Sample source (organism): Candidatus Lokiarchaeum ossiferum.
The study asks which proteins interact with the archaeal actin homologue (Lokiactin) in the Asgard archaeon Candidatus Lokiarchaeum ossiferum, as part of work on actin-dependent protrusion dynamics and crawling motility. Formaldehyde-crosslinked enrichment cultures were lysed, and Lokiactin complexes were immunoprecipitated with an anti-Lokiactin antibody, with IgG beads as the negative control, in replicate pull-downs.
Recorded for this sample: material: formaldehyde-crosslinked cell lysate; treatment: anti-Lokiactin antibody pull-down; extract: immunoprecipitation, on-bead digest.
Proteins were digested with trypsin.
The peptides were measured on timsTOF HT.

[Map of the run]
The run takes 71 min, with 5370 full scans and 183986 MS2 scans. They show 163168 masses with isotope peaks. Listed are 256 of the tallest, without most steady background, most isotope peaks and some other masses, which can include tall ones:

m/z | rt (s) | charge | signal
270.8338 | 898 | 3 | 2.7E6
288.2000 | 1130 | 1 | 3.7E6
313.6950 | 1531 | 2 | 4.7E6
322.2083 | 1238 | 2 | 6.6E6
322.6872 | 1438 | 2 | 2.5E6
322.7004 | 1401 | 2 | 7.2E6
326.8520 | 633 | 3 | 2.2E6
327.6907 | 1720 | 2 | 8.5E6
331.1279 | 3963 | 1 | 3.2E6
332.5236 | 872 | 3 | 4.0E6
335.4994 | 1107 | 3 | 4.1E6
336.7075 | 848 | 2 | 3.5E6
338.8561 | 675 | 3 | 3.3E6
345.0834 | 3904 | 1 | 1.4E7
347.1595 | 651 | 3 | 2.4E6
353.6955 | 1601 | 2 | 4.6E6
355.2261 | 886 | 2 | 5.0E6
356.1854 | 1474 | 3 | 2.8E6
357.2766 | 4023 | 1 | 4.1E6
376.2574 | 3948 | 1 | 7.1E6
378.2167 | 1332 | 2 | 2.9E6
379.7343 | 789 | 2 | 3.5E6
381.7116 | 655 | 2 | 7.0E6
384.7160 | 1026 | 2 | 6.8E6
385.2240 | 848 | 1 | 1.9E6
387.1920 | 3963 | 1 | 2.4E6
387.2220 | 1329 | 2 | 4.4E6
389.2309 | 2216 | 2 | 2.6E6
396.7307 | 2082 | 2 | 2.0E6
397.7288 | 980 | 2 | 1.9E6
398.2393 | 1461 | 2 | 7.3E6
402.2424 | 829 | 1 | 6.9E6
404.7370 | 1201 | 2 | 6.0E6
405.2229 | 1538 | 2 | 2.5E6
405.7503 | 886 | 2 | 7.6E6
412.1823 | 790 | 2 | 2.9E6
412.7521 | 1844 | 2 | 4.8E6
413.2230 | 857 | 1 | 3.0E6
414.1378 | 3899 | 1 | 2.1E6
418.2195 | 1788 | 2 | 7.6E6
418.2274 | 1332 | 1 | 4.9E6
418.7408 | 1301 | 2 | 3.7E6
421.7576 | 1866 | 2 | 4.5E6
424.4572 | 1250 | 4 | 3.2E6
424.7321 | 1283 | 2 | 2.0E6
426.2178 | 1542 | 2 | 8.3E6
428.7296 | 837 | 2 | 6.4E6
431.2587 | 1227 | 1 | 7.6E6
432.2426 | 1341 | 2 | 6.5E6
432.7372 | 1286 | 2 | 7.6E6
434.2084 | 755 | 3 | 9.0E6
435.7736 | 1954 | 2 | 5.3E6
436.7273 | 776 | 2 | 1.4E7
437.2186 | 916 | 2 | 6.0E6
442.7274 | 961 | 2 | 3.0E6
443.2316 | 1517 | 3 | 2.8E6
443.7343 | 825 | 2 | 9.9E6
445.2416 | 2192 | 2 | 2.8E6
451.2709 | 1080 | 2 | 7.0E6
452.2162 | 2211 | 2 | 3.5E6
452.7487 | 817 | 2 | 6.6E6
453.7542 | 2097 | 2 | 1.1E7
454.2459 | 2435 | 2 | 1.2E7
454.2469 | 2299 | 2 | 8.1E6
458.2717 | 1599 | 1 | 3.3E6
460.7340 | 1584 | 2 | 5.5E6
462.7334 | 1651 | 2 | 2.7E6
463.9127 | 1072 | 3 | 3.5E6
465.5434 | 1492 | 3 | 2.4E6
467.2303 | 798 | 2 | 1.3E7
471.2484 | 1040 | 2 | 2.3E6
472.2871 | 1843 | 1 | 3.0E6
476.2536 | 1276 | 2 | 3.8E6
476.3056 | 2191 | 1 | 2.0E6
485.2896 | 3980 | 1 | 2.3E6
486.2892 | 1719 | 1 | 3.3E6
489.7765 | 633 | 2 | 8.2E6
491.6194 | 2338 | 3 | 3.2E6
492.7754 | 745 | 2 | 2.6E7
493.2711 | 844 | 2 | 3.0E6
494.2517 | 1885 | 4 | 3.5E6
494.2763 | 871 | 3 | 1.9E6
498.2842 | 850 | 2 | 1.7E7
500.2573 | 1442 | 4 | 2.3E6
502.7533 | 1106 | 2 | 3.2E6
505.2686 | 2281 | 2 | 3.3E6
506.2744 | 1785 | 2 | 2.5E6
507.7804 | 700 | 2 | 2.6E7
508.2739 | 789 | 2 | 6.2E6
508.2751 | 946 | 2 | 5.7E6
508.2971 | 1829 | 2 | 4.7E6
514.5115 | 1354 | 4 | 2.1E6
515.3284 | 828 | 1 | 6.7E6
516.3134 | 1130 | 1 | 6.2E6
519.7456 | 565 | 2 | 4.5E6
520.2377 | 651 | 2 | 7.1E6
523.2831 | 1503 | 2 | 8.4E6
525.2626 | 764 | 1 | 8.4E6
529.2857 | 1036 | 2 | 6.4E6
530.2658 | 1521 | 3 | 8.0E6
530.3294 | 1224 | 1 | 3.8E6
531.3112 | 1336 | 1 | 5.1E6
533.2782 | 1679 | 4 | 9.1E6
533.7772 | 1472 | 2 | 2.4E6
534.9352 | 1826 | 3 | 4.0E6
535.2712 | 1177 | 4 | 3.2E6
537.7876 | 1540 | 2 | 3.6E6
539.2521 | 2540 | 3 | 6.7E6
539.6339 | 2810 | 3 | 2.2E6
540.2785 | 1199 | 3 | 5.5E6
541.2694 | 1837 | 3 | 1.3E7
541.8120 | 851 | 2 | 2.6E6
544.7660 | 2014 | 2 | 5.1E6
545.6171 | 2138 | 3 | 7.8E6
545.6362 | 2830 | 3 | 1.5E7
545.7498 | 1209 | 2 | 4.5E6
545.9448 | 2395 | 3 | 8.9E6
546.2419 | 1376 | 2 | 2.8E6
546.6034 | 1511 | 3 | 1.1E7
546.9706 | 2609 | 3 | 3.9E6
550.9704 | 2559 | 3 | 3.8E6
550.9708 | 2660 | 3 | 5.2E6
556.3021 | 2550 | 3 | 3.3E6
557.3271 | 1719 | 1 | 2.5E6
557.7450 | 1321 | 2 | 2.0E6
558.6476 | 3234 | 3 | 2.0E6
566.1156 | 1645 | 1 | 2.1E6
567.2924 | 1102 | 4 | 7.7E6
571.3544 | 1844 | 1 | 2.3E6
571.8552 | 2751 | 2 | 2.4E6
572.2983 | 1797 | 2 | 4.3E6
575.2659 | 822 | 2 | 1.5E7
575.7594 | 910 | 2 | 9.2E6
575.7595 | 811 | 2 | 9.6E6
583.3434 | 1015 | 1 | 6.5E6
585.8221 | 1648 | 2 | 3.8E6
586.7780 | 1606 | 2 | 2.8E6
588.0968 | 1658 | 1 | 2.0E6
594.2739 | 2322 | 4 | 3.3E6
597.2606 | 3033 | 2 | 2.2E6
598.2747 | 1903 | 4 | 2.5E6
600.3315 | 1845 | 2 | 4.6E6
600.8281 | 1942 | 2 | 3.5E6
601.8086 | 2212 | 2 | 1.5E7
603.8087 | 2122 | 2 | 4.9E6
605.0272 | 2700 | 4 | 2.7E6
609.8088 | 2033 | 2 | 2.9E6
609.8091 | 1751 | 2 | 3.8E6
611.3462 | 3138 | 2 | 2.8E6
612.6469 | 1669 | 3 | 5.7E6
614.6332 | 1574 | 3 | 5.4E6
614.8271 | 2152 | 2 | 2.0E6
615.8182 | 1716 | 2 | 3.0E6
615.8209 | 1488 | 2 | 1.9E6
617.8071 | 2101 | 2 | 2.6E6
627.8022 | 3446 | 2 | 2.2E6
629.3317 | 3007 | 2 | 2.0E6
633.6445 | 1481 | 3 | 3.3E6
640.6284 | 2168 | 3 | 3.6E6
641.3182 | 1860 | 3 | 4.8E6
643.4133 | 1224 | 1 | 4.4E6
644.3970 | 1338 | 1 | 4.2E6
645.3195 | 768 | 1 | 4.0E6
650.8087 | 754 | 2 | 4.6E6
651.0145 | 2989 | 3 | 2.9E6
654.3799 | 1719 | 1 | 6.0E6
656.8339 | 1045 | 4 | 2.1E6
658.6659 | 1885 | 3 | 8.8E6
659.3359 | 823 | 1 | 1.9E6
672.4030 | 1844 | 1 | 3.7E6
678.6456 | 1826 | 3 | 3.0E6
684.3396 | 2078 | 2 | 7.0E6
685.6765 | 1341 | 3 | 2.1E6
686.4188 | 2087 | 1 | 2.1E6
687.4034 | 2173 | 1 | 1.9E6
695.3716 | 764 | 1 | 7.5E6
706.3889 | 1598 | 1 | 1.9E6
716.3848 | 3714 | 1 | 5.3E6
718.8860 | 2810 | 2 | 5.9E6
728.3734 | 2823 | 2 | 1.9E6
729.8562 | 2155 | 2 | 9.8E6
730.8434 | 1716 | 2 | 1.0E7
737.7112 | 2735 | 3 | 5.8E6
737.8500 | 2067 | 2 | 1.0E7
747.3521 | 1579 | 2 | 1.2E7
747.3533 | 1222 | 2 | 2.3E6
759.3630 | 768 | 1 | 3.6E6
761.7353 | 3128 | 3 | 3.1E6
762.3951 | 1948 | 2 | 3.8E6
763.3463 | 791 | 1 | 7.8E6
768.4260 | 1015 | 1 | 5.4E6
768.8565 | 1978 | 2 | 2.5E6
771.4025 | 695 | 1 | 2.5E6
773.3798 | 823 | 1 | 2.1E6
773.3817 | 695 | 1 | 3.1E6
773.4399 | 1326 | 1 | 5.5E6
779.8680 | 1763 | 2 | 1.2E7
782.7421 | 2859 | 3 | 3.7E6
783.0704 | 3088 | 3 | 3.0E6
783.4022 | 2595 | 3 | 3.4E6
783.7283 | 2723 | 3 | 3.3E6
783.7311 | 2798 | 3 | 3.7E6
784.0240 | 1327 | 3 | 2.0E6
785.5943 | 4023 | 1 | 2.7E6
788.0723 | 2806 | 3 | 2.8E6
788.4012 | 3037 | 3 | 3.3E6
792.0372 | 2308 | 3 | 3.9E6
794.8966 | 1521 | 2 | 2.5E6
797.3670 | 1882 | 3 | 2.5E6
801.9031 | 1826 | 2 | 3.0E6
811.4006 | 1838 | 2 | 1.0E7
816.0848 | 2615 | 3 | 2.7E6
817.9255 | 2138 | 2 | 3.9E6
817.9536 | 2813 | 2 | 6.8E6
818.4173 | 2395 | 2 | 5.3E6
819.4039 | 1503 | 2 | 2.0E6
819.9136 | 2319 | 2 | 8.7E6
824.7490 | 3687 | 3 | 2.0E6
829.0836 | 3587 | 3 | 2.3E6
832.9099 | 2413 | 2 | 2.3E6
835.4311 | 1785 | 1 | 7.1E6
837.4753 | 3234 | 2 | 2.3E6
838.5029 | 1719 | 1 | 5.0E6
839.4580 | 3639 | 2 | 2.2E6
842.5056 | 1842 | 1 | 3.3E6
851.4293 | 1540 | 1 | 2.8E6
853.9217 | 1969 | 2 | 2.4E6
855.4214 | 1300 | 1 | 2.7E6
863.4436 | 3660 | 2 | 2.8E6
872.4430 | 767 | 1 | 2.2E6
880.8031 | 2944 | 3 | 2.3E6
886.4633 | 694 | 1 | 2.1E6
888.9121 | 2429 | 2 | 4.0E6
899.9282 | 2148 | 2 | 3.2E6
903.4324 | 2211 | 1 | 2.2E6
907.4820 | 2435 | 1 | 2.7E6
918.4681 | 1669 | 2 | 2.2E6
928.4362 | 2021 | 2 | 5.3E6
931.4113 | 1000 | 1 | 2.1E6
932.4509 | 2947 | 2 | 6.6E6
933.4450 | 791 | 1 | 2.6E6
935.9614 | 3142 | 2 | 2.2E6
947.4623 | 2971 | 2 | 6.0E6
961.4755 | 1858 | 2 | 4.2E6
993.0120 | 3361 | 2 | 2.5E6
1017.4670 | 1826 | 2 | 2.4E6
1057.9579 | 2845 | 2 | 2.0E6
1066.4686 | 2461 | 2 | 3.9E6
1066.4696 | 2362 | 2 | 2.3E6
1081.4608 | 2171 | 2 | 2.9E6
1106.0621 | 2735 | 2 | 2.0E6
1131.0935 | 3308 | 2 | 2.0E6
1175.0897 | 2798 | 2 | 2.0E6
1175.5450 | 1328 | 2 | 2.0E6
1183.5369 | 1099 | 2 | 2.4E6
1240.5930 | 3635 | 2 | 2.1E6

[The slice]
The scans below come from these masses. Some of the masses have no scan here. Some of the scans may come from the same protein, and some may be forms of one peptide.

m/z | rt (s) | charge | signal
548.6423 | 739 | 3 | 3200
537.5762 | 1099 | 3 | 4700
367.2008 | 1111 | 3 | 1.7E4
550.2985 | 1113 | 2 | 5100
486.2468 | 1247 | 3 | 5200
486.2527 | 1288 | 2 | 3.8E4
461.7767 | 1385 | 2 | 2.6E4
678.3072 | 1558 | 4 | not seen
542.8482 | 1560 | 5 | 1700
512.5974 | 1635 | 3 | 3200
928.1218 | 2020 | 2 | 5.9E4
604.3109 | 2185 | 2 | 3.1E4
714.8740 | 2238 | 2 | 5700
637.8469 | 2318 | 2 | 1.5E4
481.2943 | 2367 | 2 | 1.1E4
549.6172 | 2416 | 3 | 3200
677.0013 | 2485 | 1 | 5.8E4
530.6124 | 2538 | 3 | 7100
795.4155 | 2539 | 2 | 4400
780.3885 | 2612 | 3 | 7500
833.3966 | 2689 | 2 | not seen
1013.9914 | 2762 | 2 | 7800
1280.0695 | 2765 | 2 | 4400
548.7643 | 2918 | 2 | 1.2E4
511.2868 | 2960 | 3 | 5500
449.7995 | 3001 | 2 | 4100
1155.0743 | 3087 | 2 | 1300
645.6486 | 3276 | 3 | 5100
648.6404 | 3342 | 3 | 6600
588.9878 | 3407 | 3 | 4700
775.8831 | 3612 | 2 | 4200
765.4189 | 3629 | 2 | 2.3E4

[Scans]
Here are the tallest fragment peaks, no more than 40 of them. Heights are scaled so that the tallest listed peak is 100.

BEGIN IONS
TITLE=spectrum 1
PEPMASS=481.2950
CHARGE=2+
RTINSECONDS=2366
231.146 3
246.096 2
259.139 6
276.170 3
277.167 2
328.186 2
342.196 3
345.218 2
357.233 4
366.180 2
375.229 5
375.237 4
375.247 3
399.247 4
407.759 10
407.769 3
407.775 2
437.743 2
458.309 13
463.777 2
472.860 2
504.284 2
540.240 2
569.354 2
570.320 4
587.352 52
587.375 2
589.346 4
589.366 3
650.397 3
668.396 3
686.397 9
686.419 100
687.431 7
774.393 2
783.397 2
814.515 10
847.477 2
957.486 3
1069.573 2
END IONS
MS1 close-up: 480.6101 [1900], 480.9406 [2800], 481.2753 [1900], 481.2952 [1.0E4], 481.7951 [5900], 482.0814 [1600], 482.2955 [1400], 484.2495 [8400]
Assignments: [(458.309, "y4"), (587.352, "y5"), (686.419, "y6"), (814.515, "y7"), (407.759, "y7++"), (276.170, "b2"), (375.237, "b3"), (504.284, "b4"), (570.320, "y5-NH3"), (399.247, "y7-NH3++"), (357.233, "b3-H2O")]
Plausible peptides:
- FKVELLGR	99%
Source protein: Small ribosomal subunit protein uS8 (rps8, A0ABY6HVB2)

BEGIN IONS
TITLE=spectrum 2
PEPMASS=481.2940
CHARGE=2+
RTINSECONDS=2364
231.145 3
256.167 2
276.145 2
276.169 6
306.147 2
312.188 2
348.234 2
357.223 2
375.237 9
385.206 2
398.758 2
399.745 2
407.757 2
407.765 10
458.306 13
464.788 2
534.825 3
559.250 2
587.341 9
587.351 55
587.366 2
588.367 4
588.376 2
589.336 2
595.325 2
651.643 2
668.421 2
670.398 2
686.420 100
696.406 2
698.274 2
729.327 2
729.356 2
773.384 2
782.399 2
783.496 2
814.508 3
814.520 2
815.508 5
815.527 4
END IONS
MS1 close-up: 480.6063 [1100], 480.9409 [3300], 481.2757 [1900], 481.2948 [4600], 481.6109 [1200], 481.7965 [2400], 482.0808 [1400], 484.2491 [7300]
Same precursor as scan 1 and at about the same time. Recurring here: scan 1's b2, b3, y4, y5, y6, y7 and y7++.
Assignments: [(458.306, "y4"), (587.351, "y5"), (686.420, "y6"), (814.520, "y7"), (407.765, "y7++"), (276.169, "b2"), (375.237, "b3"), (668.421, "y6-H2O"), (398.758, "y7-H2O++"), (357.223, "b3-H2O")]
Plausible peptides:
- FKVELLGR	99%
Source protein: Small ribosomal subunit protein uS8 (rps8, A0ABY6HVB2)

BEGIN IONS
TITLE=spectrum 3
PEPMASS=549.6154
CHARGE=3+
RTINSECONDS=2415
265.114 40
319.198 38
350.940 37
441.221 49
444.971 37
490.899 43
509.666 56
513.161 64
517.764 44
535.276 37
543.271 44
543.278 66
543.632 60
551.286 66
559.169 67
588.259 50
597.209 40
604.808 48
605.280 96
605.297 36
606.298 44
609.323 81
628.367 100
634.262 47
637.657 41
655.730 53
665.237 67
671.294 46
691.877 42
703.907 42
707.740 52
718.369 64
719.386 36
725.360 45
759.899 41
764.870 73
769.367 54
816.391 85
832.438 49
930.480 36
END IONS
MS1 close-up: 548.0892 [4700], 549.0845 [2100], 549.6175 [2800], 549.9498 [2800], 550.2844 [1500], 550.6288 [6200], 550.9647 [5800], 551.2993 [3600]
Assignments: [(605.297, "y6"), (718.369, "y7"), (543.278, "b5"), (816.391, "b7"), (588.259, "y6-NH3")]
Plausible peptides:
- KGELDIC(cam)IIQGSEGK	90%
Source protein: Roadblock/LAMTOR2 domain-containing protein (NEF87_001506, A0ABY6HNX0)

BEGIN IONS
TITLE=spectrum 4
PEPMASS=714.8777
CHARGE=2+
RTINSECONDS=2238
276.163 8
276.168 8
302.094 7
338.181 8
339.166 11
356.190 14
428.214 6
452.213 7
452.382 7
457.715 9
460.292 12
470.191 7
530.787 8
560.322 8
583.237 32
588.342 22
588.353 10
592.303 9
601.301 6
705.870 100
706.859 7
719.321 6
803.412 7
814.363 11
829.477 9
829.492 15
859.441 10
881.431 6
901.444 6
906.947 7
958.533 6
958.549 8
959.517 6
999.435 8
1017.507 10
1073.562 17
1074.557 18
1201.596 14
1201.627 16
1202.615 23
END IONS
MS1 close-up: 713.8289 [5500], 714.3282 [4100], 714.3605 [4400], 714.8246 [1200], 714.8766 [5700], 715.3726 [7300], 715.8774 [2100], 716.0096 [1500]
Assignments: [(276.168, "y2"), (460.292, "y4"), (588.342, "y5"), (829.492, "y7"), (958.533, "y8"), (1073.562, "y9"), (1201.627, "y10"), (601.301, "y10++"), (356.190, "b3"), (592.303, "y10-H2O++"), (338.181, "b3-H2O"), (339.166, "b3-NH3"), (583.237, "b5-NH3"), (705.870, "p-H2O++"), (1074.557, "y9 isotope")]
Plausible peptides:
- QVQDEIQQAITR	99%
Source protein: Tetratricopeptide repeat protein (NEF87_004398, A0ABY6HX55)

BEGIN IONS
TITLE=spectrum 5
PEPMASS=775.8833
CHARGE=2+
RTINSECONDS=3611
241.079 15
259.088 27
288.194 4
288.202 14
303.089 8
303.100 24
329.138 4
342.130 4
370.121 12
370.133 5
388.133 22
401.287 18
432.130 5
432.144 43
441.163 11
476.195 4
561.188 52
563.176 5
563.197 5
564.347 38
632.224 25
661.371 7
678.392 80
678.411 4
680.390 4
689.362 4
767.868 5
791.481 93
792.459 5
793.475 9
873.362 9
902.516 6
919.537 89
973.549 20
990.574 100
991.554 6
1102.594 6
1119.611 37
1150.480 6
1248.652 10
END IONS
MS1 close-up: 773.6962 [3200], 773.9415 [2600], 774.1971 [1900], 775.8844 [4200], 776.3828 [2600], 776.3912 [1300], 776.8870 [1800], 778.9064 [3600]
Assignments: [(288.202, "y2"), (401.287, "y3"), (564.347, "y4"), (678.392, "y5"), (791.481, "y6"), (919.537, "y7"), (990.574, "y8"), (1119.611, "y9"), (1248.652, "y10"), (689.362, "y11++"), (303.100, "b2"), (432.144, "b3"), (561.188, "b4"), (632.224, "b5"), (873.362, "b7"), (1150.480, "b9"), (661.371, "y5-NH3"), (902.516, "y7-NH3"), (973.549, "y8-NH3"), (1102.594, "y9-NH3"), (388.133, "internal-EEE")]
Plausible peptides:
- (ac)-MEEEAQLNYLLR	99%
Source protein: Roadblock/LAMTOR2 domain-containing protein (NEF87_001506, A0ABY6HNX0)

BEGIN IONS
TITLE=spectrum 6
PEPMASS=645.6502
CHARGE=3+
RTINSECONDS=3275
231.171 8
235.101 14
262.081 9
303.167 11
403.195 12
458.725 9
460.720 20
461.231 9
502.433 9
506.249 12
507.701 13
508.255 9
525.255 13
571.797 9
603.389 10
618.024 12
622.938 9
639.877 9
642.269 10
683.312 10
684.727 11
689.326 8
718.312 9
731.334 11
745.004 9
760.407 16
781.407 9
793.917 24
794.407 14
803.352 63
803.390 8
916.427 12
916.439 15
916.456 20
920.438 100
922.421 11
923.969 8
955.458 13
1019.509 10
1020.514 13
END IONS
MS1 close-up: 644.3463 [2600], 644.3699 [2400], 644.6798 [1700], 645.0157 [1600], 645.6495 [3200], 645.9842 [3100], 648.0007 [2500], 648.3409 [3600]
Assignments: [(760.407, "y6"), (920.438, "y7"), (460.720, "y7++"), (1019.509, "y8"), (689.326, "b6"), (803.352, "b7"), (916.439, "b8")]
Plausible peptides:
- AYDPEINLVC(cam)EELIEK	90%
Source protein: DUF211 domain-containing protein (NEF87_001726, A0ABY6HPU3)

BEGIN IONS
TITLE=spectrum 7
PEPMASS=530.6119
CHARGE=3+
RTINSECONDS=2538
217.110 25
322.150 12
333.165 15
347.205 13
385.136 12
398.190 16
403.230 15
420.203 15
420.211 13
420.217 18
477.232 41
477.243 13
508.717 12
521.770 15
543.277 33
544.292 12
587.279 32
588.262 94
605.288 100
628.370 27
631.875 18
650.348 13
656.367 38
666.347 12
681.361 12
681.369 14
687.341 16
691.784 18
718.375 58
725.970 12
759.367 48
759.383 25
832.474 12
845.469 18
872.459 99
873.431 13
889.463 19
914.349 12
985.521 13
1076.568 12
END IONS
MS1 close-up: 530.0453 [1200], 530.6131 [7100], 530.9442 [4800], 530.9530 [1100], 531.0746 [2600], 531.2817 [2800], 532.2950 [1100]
Against scan 3, this peptide measures about 57.01 Da lighter. Recurring here: scan 3's b5, y6 and y7. Shifted by that mass: scan 3's b7 to 759.367.
Assignments: [(420.211, "y4"), (477.232, "y5"), (605.288, "y6"), (718.375, "y7"), (543.277, "b5"), (656.367, "b6"), (759.367, "b7"), (872.459, "b8"), (587.279, "y6-H2O"), (588.262, "y6-NH3"), (628.370, "a6")]
Plausible peptides:
- KGELDICIIQGSEGK	99%
Source protein: Roadblock/LAMTOR2 domain-containing protein (NEF87_001506, A0ABY6HNX0)

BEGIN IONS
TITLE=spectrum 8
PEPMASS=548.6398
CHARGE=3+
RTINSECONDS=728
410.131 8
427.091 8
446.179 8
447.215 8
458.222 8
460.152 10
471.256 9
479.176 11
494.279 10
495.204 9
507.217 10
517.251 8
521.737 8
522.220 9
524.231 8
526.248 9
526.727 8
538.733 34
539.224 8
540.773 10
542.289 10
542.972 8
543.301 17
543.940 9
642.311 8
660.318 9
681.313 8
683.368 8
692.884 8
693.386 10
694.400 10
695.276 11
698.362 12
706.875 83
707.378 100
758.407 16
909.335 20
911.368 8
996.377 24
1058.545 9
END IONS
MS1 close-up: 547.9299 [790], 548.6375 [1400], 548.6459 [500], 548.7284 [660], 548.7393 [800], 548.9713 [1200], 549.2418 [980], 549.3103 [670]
Assignments: -
Plausible peptides: unidentified

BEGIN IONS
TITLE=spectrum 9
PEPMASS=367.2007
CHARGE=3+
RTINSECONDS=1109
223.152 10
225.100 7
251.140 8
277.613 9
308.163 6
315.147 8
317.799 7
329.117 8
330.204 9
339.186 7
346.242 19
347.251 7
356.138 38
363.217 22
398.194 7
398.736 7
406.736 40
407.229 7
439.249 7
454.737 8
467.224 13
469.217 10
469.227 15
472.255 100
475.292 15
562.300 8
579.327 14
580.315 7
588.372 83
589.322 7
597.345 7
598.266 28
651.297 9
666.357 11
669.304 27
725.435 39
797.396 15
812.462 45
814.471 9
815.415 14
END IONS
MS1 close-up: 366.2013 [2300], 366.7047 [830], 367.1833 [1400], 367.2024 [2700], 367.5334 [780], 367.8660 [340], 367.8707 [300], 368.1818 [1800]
Assignments: [(346.242, "y3"), (475.292, "y4"), (588.372, "y5"), (725.435, "y6"), (363.217, "y6++"), (812.462, "y7"), (406.736, "y7++"), (472.255, "y8++"), (225.100, "internal-SH"), (356.138, "internal-MSH"), (467.224, "internal-SHIE")]
Plausible peptides:
- GVMSHIEAKK	99%
Source protein: Small ribosomal subunit protein uS8 (rps8, A0ABY6HVB2)

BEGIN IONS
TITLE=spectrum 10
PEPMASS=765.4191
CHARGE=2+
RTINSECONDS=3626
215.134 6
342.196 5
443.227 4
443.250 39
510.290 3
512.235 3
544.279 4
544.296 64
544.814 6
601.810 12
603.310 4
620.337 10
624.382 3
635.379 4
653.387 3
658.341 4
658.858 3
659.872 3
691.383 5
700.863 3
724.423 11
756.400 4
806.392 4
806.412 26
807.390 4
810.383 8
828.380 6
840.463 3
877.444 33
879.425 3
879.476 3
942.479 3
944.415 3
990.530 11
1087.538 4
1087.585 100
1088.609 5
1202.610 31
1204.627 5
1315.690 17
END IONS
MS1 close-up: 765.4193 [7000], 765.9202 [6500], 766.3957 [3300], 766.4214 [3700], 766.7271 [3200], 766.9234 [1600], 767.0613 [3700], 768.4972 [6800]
Assignments: [(620.337, "y5"), (691.383, "y6"), (806.412, "y7"), (877.444, "y8"), (990.530, "y9"), (1087.585, "y10"), (544.296, "y10++"), (1202.610, "y11"), (601.810, "y11++"), (1315.690, "y12"), (658.341, "y12++"), (443.250, "b4"), (653.387, "b6"), (724.423, "b7"), (603.310, "y5-NH3"), (635.379, "b6-H2O"), (756.400, "p-H2O++")]
Plausible peptides:
- TLLDPLADAC(cam)SIIK	99%
Source protein: Small ribosomal subunit protein uS8 (rps8, A0ABY6HVB2)

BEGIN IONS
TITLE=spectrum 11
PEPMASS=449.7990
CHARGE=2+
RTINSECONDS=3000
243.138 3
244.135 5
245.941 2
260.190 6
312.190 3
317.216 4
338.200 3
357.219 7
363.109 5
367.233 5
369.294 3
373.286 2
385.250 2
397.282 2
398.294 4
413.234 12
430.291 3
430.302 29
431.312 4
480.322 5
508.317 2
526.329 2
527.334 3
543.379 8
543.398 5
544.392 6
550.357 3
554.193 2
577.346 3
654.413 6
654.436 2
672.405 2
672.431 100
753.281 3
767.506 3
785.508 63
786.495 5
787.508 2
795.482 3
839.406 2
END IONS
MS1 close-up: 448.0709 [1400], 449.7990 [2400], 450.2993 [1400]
Assignments: [(260.190, "y2"), (317.216, "y3"), (430.302, "y4"), (543.379, "y5"), (672.431, "y6"), (785.508, "y7"), (654.413, "y6-H2O"), (767.506, "y7-H2O"), (338.200, "b3-H2O"), (397.282, "internal-ILGI"), (413.234, "internal-EILG")]
Plausible peptides:
- IIEILGIK	95%
Source protein: ABM domain-containing protein (NEF87_003353, A0ABY6HU72)

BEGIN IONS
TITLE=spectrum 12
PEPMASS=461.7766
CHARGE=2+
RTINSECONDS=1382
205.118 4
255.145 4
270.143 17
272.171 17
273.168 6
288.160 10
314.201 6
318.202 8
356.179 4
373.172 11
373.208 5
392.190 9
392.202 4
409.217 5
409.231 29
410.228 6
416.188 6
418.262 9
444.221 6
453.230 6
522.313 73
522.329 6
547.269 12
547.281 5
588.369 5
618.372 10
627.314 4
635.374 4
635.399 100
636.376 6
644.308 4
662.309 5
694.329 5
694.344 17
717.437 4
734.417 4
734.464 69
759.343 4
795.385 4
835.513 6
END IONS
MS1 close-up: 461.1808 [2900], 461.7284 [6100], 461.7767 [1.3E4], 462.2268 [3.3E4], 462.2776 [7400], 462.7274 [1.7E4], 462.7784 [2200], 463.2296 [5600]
Assignments: [(272.171, "y2"), (409.231, "y3"), (522.313, "y4"), (635.399, "y5"), (318.202, "y5++"), (734.464, "y6"), (835.513, "y7"), (418.262, "y7++"), (255.145, "y2-NH3"), (392.202, "y3-NH3"), (618.372, "y5-NH3"), (717.437, "y6-NH3"), (270.143, "b3-H2O")]
Plausible peptides:
- STVLIHPR	99%
Source protein: Small ribosomal subunit protein uS8 (rps8, A0ABY6HVB2)

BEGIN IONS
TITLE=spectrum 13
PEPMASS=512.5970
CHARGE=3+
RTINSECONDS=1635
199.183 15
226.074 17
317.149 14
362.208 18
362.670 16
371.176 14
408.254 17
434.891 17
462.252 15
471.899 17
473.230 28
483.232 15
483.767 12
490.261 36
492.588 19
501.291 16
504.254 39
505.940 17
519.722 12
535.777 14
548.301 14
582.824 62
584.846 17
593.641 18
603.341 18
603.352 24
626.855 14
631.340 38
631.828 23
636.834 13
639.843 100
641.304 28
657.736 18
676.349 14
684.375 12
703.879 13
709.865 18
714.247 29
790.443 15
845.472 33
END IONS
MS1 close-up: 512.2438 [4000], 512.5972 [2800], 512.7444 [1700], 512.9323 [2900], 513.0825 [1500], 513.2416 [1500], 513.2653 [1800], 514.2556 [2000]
Assignments: [(362.208, "y3"), (490.261, "y4"), (603.341, "y5"), (845.472, "y7"), (501.291, "y8++"), (582.824, "y9++"), (639.843, "y10++"), (703.879, "y11++"), (473.230, "y4-NH3")]
Plausible peptides:
- EQNYRLEIQSQK	99%
Source protein: Tetratricopeptide repeat protein (NEF87_004398, A0ABY6HX55)

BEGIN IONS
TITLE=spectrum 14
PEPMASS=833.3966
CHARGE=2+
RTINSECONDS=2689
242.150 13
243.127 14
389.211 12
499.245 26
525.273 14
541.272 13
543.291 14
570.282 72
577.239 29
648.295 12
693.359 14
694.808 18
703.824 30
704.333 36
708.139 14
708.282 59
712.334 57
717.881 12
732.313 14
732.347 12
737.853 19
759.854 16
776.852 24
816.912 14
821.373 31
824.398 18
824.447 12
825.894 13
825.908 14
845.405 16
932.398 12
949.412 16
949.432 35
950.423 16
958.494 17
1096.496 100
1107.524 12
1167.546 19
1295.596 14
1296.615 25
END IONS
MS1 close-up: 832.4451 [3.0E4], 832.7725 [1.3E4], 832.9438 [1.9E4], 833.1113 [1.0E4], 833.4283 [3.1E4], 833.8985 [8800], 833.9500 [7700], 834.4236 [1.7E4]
Assignments: [(577.239, "y5"), (708.282, "y6"), (821.373, "y7"), (949.432, "y8"), (1096.496, "y9"), (1167.546, "y10"), (1295.596, "y11"), (648.295, "y11++"), (712.334, "y12++"), (776.852, "y13++"), (499.245, "b4"), (570.282, "b5"), (845.405, "b7"), (958.494, "b8"), (932.398, "y8-NH3"), (703.824, "y12-NH3++"), (824.398, "p-H2O++"), (242.150, "internal-QL")]
Plausible peptides:
- LEQQAFQLMDDAEK	99%
Source protein: Tetratricopeptide repeat protein (NEF87_004398, A0ABY6HX55)

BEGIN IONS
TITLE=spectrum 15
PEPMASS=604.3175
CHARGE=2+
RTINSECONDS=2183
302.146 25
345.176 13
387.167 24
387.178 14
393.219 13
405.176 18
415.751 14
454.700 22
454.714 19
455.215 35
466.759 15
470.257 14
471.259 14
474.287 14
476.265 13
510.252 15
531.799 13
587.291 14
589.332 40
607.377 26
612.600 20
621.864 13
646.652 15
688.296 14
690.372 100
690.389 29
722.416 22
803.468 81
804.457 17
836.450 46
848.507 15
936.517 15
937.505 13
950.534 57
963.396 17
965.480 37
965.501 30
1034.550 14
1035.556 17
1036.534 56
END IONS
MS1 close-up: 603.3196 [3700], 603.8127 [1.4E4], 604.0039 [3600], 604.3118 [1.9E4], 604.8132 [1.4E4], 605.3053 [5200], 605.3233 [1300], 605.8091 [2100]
Assignments: [(589.332, "y5"), (690.372, "y6"), (803.468, "y7"), (950.534, "y8"), (405.176, "b3"), (345.176, "y3-NH3"), (466.759, "y8-H2O++"), (387.167, "b3-H2O")]
Plausible peptides:
- EQFLTNLQSK	90%
Source protein: Tetratricopeptide repeat protein (NEF87_004398, A0ABY6HX55)

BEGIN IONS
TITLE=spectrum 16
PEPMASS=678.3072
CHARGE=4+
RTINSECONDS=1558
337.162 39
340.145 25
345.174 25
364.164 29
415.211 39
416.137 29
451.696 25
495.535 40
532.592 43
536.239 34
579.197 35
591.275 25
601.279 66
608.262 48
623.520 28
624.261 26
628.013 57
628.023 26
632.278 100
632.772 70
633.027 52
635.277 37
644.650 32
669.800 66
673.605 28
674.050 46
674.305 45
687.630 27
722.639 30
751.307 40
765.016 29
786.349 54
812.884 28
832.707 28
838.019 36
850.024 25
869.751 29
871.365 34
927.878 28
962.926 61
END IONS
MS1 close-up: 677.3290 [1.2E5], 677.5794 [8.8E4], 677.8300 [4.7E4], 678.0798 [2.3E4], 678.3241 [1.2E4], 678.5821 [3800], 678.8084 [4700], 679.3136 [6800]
Assignments: [(415.211, "y3"), (601.279, "y5"), (786.349, "y7"), (751.307, "y13++"), (962.926, "b17++"), (674.050, "p-NH3++++"), (674.305, "p-NH3++++ isotope")]
Plausible peptides:
- LAPHEPVSSYQHNYGEDNADAHMK	60%
Source protein: YjbQ family protein (NEF87_004975, A0ABY6HYV9), if the peptide is right

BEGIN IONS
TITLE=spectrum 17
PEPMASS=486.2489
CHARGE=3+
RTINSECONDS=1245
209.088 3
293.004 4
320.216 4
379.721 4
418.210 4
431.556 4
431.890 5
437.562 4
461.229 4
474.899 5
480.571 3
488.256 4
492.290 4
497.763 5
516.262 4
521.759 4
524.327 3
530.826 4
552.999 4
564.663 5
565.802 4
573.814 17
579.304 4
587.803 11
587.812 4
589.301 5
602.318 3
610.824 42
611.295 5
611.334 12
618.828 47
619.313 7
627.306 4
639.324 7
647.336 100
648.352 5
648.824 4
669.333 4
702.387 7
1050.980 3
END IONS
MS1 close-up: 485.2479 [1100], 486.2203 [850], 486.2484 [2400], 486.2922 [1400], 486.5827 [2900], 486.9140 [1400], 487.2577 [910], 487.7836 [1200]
Assignments: -
Plausible peptides: unidentified

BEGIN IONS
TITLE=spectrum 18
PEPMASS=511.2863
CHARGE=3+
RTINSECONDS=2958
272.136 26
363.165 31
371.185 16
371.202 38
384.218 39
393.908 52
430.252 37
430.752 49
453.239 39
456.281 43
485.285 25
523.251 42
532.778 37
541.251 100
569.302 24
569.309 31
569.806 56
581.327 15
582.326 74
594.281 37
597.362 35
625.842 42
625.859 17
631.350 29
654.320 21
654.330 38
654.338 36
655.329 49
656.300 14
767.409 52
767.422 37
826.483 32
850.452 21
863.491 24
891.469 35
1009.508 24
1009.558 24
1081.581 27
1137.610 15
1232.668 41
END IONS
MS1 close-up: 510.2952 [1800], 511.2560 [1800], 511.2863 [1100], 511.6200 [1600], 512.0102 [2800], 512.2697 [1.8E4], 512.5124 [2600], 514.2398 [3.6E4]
Assignments: [(541.251, "y4"), (654.330, "y5"), (767.422, "y6"), (384.218, "y6++"), (1009.558, "y8"), (1137.610, "y10"), (569.302, "y10++"), (625.842, "y11++"), (272.136, "y2-NH3"), (523.251, "y4-H2O"), (863.491, "y7-NH3"), (1232.668, "y11-H2O")]
Plausible peptides:
- LAPLGAELLLDHNR	90%
Source protein: PUA domain-containing protein (NEF87_001172, A0ABY6HR66)

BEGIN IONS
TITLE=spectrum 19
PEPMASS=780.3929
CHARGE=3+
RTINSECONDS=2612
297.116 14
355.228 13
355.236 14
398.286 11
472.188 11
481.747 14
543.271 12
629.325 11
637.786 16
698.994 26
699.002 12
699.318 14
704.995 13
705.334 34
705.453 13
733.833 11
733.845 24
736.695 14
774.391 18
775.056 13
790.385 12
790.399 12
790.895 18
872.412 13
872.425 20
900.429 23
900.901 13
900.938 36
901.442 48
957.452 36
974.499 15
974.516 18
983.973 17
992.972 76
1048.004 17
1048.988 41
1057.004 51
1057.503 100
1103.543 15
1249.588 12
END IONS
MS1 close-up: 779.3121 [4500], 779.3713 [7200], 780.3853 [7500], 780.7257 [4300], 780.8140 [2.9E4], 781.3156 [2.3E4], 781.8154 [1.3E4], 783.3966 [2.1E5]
Assignments: [(774.391, "y7"), (974.499, "y9"), (1103.543, "y10"), (733.845, "y13++"), (790.385, "y14++"), (900.429, "y16++"), (957.452, "y17++"), (992.972, "y18++"), (1057.004, "y19++"), (355.236, "b3"), (543.271, "y10-H2O++"), (1249.588, "y11-NH3"), (983.973, "y18-H2O++"), (1048.004, "y19-H2O++"), (900.938, "y16++ isotope"), (901.442, "y16++ 2nd isotope"), (1057.503, "y19++ isotope")]
Plausible peptides:
- ILQANGYIAEYESINDGRQGK	90%
Source protein: Small ribosomal subunit protein uS8 (rps8, A0ABY6HVB2)

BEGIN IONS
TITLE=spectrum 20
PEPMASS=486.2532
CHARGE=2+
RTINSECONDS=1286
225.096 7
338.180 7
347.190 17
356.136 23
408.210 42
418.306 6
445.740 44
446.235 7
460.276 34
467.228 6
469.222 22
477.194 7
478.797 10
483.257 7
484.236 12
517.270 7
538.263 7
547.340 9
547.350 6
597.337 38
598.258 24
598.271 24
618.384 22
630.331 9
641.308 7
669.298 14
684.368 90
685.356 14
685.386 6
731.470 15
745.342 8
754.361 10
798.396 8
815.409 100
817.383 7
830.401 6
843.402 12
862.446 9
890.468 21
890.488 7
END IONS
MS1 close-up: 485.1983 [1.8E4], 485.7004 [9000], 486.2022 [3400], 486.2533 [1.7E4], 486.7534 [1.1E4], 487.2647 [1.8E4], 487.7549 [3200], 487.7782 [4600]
Against scan 9, this peptide measures about 128.09 Da lighter. Moved by the same mass, divided by the ion's charge: scan 9's y5 to 460.276 (y4 here), y6 to 597.337 (y5 here), y7 to 684.368 (y6 here), y8++ to 408.210 (y7++ here).
Assignments: [(347.190, "y3"), (460.276, "y4"), (597.337, "y5"), (684.368, "y6"), (815.409, "y7"), (408.210, "y7++"), (754.361, "b7"), (798.396, "y7-NH3"), (338.180, "internal-SHI"), (356.136, "internal-MSH"), (467.228, "internal-SHIE"), (469.222, "internal-MSHI")]
Plausible peptides:
- GVMSHIEAK	99%
Source protein: Small ribosomal subunit protein uS8 (rps8, A0ABY6HVB2)

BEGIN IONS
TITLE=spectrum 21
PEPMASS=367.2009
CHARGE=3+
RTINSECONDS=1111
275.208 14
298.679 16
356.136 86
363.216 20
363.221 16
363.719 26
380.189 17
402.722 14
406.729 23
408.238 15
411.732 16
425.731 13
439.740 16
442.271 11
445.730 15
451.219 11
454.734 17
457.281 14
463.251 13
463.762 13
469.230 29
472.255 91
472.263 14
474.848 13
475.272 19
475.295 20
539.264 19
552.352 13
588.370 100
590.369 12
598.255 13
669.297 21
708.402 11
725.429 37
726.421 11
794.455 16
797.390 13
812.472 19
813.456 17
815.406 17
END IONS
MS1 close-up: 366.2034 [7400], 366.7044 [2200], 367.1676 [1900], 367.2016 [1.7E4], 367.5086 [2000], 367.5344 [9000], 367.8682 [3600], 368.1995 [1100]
The same precursor as scan 9 and at about the same time. Recurring here: that scan's y4, y5, y6, y6++, y7, y7++ and y8++.
Assignments: [(275.208, "y2"), (475.295, "y4"), (588.370, "y5"), (725.429, "y6"), (363.221, "y6++"), (812.472, "y7"), (406.729, "y7++"), (472.255, "y8++"), (457.281, "y4-H2O"), (708.402, "y6-NH3"), (794.455, "y7-H2O"), (463.251, "y8-H2O++"), (356.136, "internal-MSH")]
Plausible peptides:
- GVMSHIEAKK	99%
Source protein: Small ribosomal subunit protein uS8 (rps8, A0ABY6HVB2)

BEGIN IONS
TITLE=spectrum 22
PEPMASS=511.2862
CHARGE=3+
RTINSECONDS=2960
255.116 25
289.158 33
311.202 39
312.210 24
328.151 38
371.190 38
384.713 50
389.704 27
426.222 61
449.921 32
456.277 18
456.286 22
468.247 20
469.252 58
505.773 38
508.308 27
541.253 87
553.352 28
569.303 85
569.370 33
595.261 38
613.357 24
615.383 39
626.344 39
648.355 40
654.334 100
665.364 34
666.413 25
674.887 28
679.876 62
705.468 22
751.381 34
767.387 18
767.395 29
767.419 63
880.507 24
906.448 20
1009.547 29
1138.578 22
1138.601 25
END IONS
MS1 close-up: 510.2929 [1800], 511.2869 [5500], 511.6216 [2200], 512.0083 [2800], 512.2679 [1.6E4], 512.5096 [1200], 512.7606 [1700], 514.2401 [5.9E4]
Same precursor as scan 18 and at about the same time. The peaks in common include scan 18's y4, y5, y6, y8 and y10++.
Assignments: [(289.158, "y2"), (426.222, "y3"), (541.253, "y4"), (654.334, "y5"), (767.419, "y6"), (880.507, "y7"), (1009.547, "y8"), (569.303, "y10++"), (449.921, "y12+++"), (665.364, "y12-H2O++"), (613.357, "b12-H2O++"), (468.247, "internal-PLGAE")]
Plausible peptides:
- LAPLGAELLLDHNR	99%
Source protein: PUA domain-containing protein (NEF87_001172, A0ABY6HR66)

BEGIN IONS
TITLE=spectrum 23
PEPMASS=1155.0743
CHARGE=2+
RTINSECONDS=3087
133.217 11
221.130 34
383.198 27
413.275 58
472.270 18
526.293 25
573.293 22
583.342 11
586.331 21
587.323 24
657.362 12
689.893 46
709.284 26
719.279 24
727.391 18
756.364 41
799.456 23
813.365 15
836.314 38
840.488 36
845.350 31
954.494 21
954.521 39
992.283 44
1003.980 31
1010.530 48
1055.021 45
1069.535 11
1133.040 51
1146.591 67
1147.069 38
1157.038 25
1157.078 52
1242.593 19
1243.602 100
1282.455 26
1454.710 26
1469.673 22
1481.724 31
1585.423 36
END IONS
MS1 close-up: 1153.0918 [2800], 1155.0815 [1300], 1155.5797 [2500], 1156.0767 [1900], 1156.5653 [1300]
Assignments: [(472.270, "y4"), (586.331, "y5"), (1469.673, "y12"), (1055.021, "y18++"), (413.275, "b4"), (727.391, "b7"), (840.488, "b8"), (954.521, "b9"), (1069.535, "b10"), (1481.724, "b13")]
Plausible peptides:
- SLIVQDALNDPEWNQNPDIK	90%
Source protein: GAF domain-containing protein (NEF87_002503, A0ABY6HS84)

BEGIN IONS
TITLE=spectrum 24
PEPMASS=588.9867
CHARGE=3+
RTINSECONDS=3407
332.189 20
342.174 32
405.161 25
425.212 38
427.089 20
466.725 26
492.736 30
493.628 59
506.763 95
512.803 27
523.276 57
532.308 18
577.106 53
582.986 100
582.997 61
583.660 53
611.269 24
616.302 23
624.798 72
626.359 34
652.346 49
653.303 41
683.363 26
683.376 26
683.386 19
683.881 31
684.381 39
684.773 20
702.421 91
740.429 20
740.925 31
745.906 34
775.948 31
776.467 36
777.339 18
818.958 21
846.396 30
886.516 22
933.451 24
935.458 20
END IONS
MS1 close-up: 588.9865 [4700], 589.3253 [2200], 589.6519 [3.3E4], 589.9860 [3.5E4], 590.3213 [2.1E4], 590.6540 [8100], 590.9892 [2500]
Assignments: [(332.189, "y3"), (532.308, "y5"), (702.421, "y7"), (626.359, "y12++"), (683.376, "y13++"), (818.958, "y16++"), (745.906, "b15++"), (611.269, "b6-H2O"), (933.451, "b9-NH3"), (466.725, "b9-H2O++"), (523.276, "b10-H2O++"), (652.346, "b13-NH3++"), (582.986, "p-H2O+++"), (683.881, "y13++ isotope"), (684.381, "y13++ 2nd isotope")]
Plausible peptides:
- QSALNDIHALLGSIGQK	90%
Source protein: Tetratricopeptide repeat protein (NEF87_004398, A0ABY6HX55)

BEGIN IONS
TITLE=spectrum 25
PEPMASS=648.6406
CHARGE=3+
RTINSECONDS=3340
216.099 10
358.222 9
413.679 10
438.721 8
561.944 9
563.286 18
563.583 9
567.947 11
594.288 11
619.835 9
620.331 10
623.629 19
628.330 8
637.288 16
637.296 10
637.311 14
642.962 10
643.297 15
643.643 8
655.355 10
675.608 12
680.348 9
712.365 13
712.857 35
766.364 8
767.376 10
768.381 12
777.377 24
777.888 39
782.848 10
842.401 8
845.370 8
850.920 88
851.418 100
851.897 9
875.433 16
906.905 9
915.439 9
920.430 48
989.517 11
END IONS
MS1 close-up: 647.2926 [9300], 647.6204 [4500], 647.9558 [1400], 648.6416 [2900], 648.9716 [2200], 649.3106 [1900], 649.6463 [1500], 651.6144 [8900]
Assignments: [(712.365, "y6"), (875.433, "y7"), (563.286, "y9++"), (619.835, "y10++"), (655.355, "y11++"), (712.857, "y12++"), (777.377, "y13++"), (850.920, "y14++"), (915.439, "y15++"), (768.381, "y13-H2O++"), (842.401, "y14-NH3++"), (216.099, "a2"), (642.962, "p-NH3+++"), (620.331, "y10++ isotope"), (643.297, "p-NH3+++ isotope"), (851.418, "y14++ isotope")]
Plausible peptides:
- NEFEDAIHLYEDAIHK	99%
Source protein: Tetratricopeptide repeat protein (NEF87_004398, A0ABY6HX55)

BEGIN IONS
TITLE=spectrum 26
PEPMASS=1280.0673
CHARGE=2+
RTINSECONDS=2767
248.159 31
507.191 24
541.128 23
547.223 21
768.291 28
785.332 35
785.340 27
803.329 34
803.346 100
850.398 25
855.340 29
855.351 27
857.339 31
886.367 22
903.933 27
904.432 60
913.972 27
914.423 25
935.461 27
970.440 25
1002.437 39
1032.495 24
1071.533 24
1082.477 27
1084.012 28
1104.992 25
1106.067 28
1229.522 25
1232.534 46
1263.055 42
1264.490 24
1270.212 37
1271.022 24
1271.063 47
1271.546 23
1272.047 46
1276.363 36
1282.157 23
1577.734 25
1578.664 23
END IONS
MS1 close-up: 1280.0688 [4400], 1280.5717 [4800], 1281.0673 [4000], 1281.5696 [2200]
Assignments: [(507.191, "y4"), (855.340, "y7"), (1082.477, "y9"), (803.329, "b6"), (785.332, "b6-H2O"), (886.367, "b7-H2O"), (1271.063, "p-H2O++"), (1271.546, "p-NH3++"), (1272.047, "p-NH3++ isotope")]
Plausible peptides:
- EYTC(cam)KVTQGTTSVVQSFNRGDC(cam) with a sodium ion in place of a proton (+21.982 Da) (unlocalised)	40%

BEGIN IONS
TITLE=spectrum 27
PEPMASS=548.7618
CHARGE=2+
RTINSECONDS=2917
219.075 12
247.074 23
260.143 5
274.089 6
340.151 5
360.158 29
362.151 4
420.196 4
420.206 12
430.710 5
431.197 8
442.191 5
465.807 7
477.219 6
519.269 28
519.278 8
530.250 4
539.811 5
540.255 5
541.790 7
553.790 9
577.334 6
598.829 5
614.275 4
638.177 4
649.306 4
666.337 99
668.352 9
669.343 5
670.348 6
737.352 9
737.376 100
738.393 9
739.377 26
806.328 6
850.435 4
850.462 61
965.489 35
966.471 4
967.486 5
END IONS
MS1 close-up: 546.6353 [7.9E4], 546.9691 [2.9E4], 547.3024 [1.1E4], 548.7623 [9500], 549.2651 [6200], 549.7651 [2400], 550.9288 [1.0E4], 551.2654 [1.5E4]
Assignments: [(420.206, "y3"), (519.269, "y4"), (260.143, "y4++"), (666.337, "y5"), (737.376, "y6"), (850.462, "y7"), (965.489, "y8"), (247.074, "b2"), (360.158, "b3"), (431.197, "b4"), (649.306, "y5-NH3"), (540.255, "p-NH3++")]
Plausible peptides:
- MDLAFVNMR	99%
Source protein: Roadblock/LAMTOR2 domain-containing protein (NEF87_001506, A0ABY6HNX0)

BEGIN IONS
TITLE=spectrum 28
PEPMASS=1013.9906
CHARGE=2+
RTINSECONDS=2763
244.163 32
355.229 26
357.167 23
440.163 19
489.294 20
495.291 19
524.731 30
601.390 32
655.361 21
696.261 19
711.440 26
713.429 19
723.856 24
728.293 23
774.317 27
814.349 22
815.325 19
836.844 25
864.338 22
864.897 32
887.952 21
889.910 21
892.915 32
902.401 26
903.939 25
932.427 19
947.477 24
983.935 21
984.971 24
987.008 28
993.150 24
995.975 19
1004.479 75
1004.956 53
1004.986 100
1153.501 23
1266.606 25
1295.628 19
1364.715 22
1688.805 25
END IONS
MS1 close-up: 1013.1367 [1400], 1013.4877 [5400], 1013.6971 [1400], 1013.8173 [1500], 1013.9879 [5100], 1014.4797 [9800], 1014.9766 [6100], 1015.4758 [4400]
Assignments: [(1153.501, "y10"), (1266.606, "y11"), (355.229, "b3"), (1004.986, "p-H2O++")]
Plausible peptides:
- ILQAN(deam)GYIAEYESINDGR	45%
Source protein: Small ribosomal subunit protein uS8 (rps8, A0ABY6HVB2), if the peptide is right

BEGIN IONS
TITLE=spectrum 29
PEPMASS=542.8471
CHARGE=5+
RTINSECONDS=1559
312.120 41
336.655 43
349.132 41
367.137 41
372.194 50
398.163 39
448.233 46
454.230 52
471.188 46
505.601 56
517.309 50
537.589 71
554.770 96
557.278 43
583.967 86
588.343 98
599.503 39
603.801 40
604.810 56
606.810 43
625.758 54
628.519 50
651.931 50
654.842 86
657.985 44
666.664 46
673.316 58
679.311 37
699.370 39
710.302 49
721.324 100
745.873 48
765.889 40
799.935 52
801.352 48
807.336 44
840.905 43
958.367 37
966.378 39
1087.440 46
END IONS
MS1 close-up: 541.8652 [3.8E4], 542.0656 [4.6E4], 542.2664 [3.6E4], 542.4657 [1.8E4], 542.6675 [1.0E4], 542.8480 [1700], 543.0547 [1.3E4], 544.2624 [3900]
Assignments: [(336.655, "y6++"), (1087.440, "y10"), (625.758, "y11++"), (840.905, "b15++")]
Plausible peptides:
- LAPHEPVSSYQHNYGEDNADAHMK	60%
Source protein: YjbQ family protein (NEF87_004975, A0ABY6HYV9), if the peptide is right

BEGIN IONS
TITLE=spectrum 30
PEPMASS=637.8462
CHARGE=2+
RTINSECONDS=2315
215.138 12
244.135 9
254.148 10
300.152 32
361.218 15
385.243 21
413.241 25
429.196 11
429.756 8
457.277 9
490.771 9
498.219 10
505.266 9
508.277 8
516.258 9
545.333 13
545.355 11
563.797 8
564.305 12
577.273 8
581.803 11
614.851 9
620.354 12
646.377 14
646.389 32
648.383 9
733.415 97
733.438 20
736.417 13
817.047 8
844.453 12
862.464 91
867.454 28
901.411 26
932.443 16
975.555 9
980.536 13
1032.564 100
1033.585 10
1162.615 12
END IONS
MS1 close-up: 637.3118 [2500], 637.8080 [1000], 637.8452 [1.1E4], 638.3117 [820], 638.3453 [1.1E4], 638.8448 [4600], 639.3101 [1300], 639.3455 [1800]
Assignments: [(361.218, "y3"), (545.333, "y5"), (646.389, "y6"), (733.415, "y7"), (862.464, "y8"), (975.555, "y9"), (1032.564, "y10"), (300.152, "b3"), (413.241, "b4"), (457.277, "y4-NH3"), (844.453, "y8-H2O"), (508.277, "y10-NH3++"), (215.138, "a2"), (385.243, "a4"), (429.196, "internal-EGLE")]
Plausible peptides:
- IEGLESTALVSR	99%
Source protein: Roadblock/LAMTOR2 domain-containing protein (NEF87_001506, A0ABY6HNX0)

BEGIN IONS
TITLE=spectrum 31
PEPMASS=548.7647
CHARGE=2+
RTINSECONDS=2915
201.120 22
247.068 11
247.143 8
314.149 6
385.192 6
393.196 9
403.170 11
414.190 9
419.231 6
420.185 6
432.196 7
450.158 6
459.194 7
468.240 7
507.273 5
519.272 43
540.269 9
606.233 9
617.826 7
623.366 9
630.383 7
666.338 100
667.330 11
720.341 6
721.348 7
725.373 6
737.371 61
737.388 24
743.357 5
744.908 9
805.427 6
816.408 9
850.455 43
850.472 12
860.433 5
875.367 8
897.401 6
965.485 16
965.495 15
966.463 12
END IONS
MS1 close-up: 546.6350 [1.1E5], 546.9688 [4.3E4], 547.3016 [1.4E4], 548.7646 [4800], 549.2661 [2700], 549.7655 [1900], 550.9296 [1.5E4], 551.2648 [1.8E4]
Same precursor as scan 27 and at about the same time. Recurring here: scan 27's y4, y5, y6, y7 and y8.
Assignments: [(519.272, "y4"), (666.338, "y5"), (737.371, "y6"), (850.455, "y7"), (965.485, "y8"), (403.170, "y3-NH3"), (720.341, "y6-NH3"), (247.143, "internal-FV")]
Plausible peptides:
- MDLAFVNMR	99%
Source protein: Roadblock/LAMTOR2 domain-containing protein (NEF87_001506, A0ABY6HNX0)

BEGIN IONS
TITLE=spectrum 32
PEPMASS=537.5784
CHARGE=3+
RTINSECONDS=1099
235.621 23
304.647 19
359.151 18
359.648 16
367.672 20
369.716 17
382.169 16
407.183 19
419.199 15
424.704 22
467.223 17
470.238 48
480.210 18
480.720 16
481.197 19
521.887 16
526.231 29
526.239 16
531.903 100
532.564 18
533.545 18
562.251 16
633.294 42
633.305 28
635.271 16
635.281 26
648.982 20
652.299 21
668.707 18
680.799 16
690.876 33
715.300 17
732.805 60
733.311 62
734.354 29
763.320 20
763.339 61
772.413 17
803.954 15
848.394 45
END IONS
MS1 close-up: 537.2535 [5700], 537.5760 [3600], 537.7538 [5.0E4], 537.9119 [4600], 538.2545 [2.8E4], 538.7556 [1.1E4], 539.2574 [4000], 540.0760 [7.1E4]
Assignments: [(470.238, "y4"), (235.621, "y4++"), (633.294, "y5"), (734.354, "y6"), (367.672, "y6++"), (848.394, "y7"), (424.704, "y7++"), (562.251, "y9++"), (635.281, "b5"), (763.339, "b6"), (382.169, "b6++"), (732.805, "b12++"), (480.210, "y8-NH3++"), (480.720, "b8-H2O++"), (481.197, "b8-NH3++"), (531.903, "p-NH3+++"), (733.311, "b12++ isotope")]
Plausible peptides:
- SERDFQNTYHGEK	99%
Source protein: ABM domain-containing protein (NEF87_003353, A0ABY6HU72)

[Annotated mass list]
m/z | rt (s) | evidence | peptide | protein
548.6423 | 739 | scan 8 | not assigned | -
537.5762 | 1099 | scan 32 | SERDFQNTYHGEK | ABM domain-containing protein (A0ABY6HU72)
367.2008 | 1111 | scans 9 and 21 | GVMSHIEAKK | rps8
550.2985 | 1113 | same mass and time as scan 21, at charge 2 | GVMSHIEAKK | rps8
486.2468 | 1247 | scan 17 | not assigned | -
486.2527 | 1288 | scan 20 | GVMSHIEAK | rps8
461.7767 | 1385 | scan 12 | STVLIHPR | rps8
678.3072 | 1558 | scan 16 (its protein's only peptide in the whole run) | LAPHEPVSSYQHNYGEDNADAHMK (uncertain) | YjbQ family protein (A0ABY6HYV9), if the peptide is right (rests on one peptide)
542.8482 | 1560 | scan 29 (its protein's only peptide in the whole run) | LAPHEPVSSYQHNYGEDNADAHMK (uncertain) | YjbQ family protein (A0ABY6HYV9), if the peptide is right (rests on one peptide)
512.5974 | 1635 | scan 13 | EQNYRLEIQSQK | Tetratricopeptide repeat protein (A0ABY6HX55)
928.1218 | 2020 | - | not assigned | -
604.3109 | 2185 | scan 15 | EQFLTNLQSK | Tetratricopeptide repeat protein (A0ABY6HX55)
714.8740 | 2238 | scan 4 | QVQDEIQQAITR | Tetratricopeptide repeat protein (A0ABY6HX55)
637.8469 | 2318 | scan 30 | IEGLESTALVSR | Roadblock/LAMTOR2 domain-containing protein (A0ABY6HNX0)
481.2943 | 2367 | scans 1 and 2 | FKVELLGR | rps8
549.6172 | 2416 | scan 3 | KGELDIC(cam)IIQGSEGK | Roadblock/LAMTOR2 domain-containing protein (A0ABY6HNX0)
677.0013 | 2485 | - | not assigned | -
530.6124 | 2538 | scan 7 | KGELDICIIQGSEGK | Roadblock/LAMTOR2 domain-containing protein (A0ABY6HNX0)
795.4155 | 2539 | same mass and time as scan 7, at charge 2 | KGELDICIIQGSEGK | Roadblock/LAMTOR2 domain-containing protein (A0ABY6HNX0)
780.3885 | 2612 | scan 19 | ILQANGYIAEYESINDGRQGK | rps8
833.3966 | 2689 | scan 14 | LEQQAFQLMDDAEK | Tetratricopeptide repeat protein (A0ABY6HX55)
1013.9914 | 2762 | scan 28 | ILQAN(deam)GYIAEYESINDGR (only a guess) | rps8, if the peptide is right
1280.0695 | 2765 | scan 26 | EYTC(cam)KVTQGTTSVVQSFNRGDC(cam) plus a sodium ion in place of a proton (+21.982 Da), site not determined (only a guess) | -
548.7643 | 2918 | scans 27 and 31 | MDLAFVNMR | Roadblock/LAMTOR2 domain-containing protein (A0ABY6HNX0)
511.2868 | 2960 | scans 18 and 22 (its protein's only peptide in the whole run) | LAPLGAELLLDHNR | PUA domain-containing protein (A0ABY6HR66) (rests on one peptide)
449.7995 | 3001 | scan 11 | IIEILGIK | ABM domain-containing protein (A0ABY6HU72)
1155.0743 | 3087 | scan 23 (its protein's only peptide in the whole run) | SLIVQDALNDPEWNQNPDIK | GAF domain-containing protein (A0ABY6HS84) (rests on one peptide)
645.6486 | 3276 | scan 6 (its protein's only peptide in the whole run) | AYDPEINLVC(cam)EELIEK | DUF211 domain-containing protein (A0ABY6HPU3) (rests on one peptide)
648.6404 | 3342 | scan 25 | NEFEDAIHLYEDAIHK | Tetratricopeptide repeat protein (A0ABY6HX55)
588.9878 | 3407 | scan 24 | QSALNDIHALLGSIGQK | Tetratricopeptide repeat protein (A0ABY6HX55)
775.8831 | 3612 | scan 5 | (ac)-MEEEAQLNYLLR | Roadblock/LAMTOR2 domain-containing protein (A0ABY6HNX0)
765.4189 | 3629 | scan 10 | TLLDPLADAC(cam)SIIK | rps8

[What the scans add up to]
- Scans 1, 2, 9, 10, 12, 19, 20 and 21: 6 peptides of Small ribosomal subunit protein uS8 (rps8, A0ABY6HVB2). These scans cover residues 2-15, 23-30, 40-68 and 109-118 of its 130 residues. Scan 28 may belong here too.
- Scans 3, 5, 7, 27, 30 and 31: 4 peptides of Roadblock/LAMTOR2 domain-containing protein (NEF87_001506, A0ABY6HNX0). These scans cover residues 1-12, 18-29, 67-81 and 103-111 of its 123 residues.
- Scans 4, 13, 14, 15, 24 and 25: 6 peptides of Tetratricopeptide repeat protein (NEF87_004398, A0ABY6HX55). These scans cover residues 644-659, 684-693, 706-717, 799-810, 858-871 and 948-964 of its 1077 residues.
- Scans 11 and 32: 2 peptides of ABM domain-containing protein (NEF87_003353, A0ABY6HU72). These scans cover residues 54-66 and 134-141 of its 196 residues.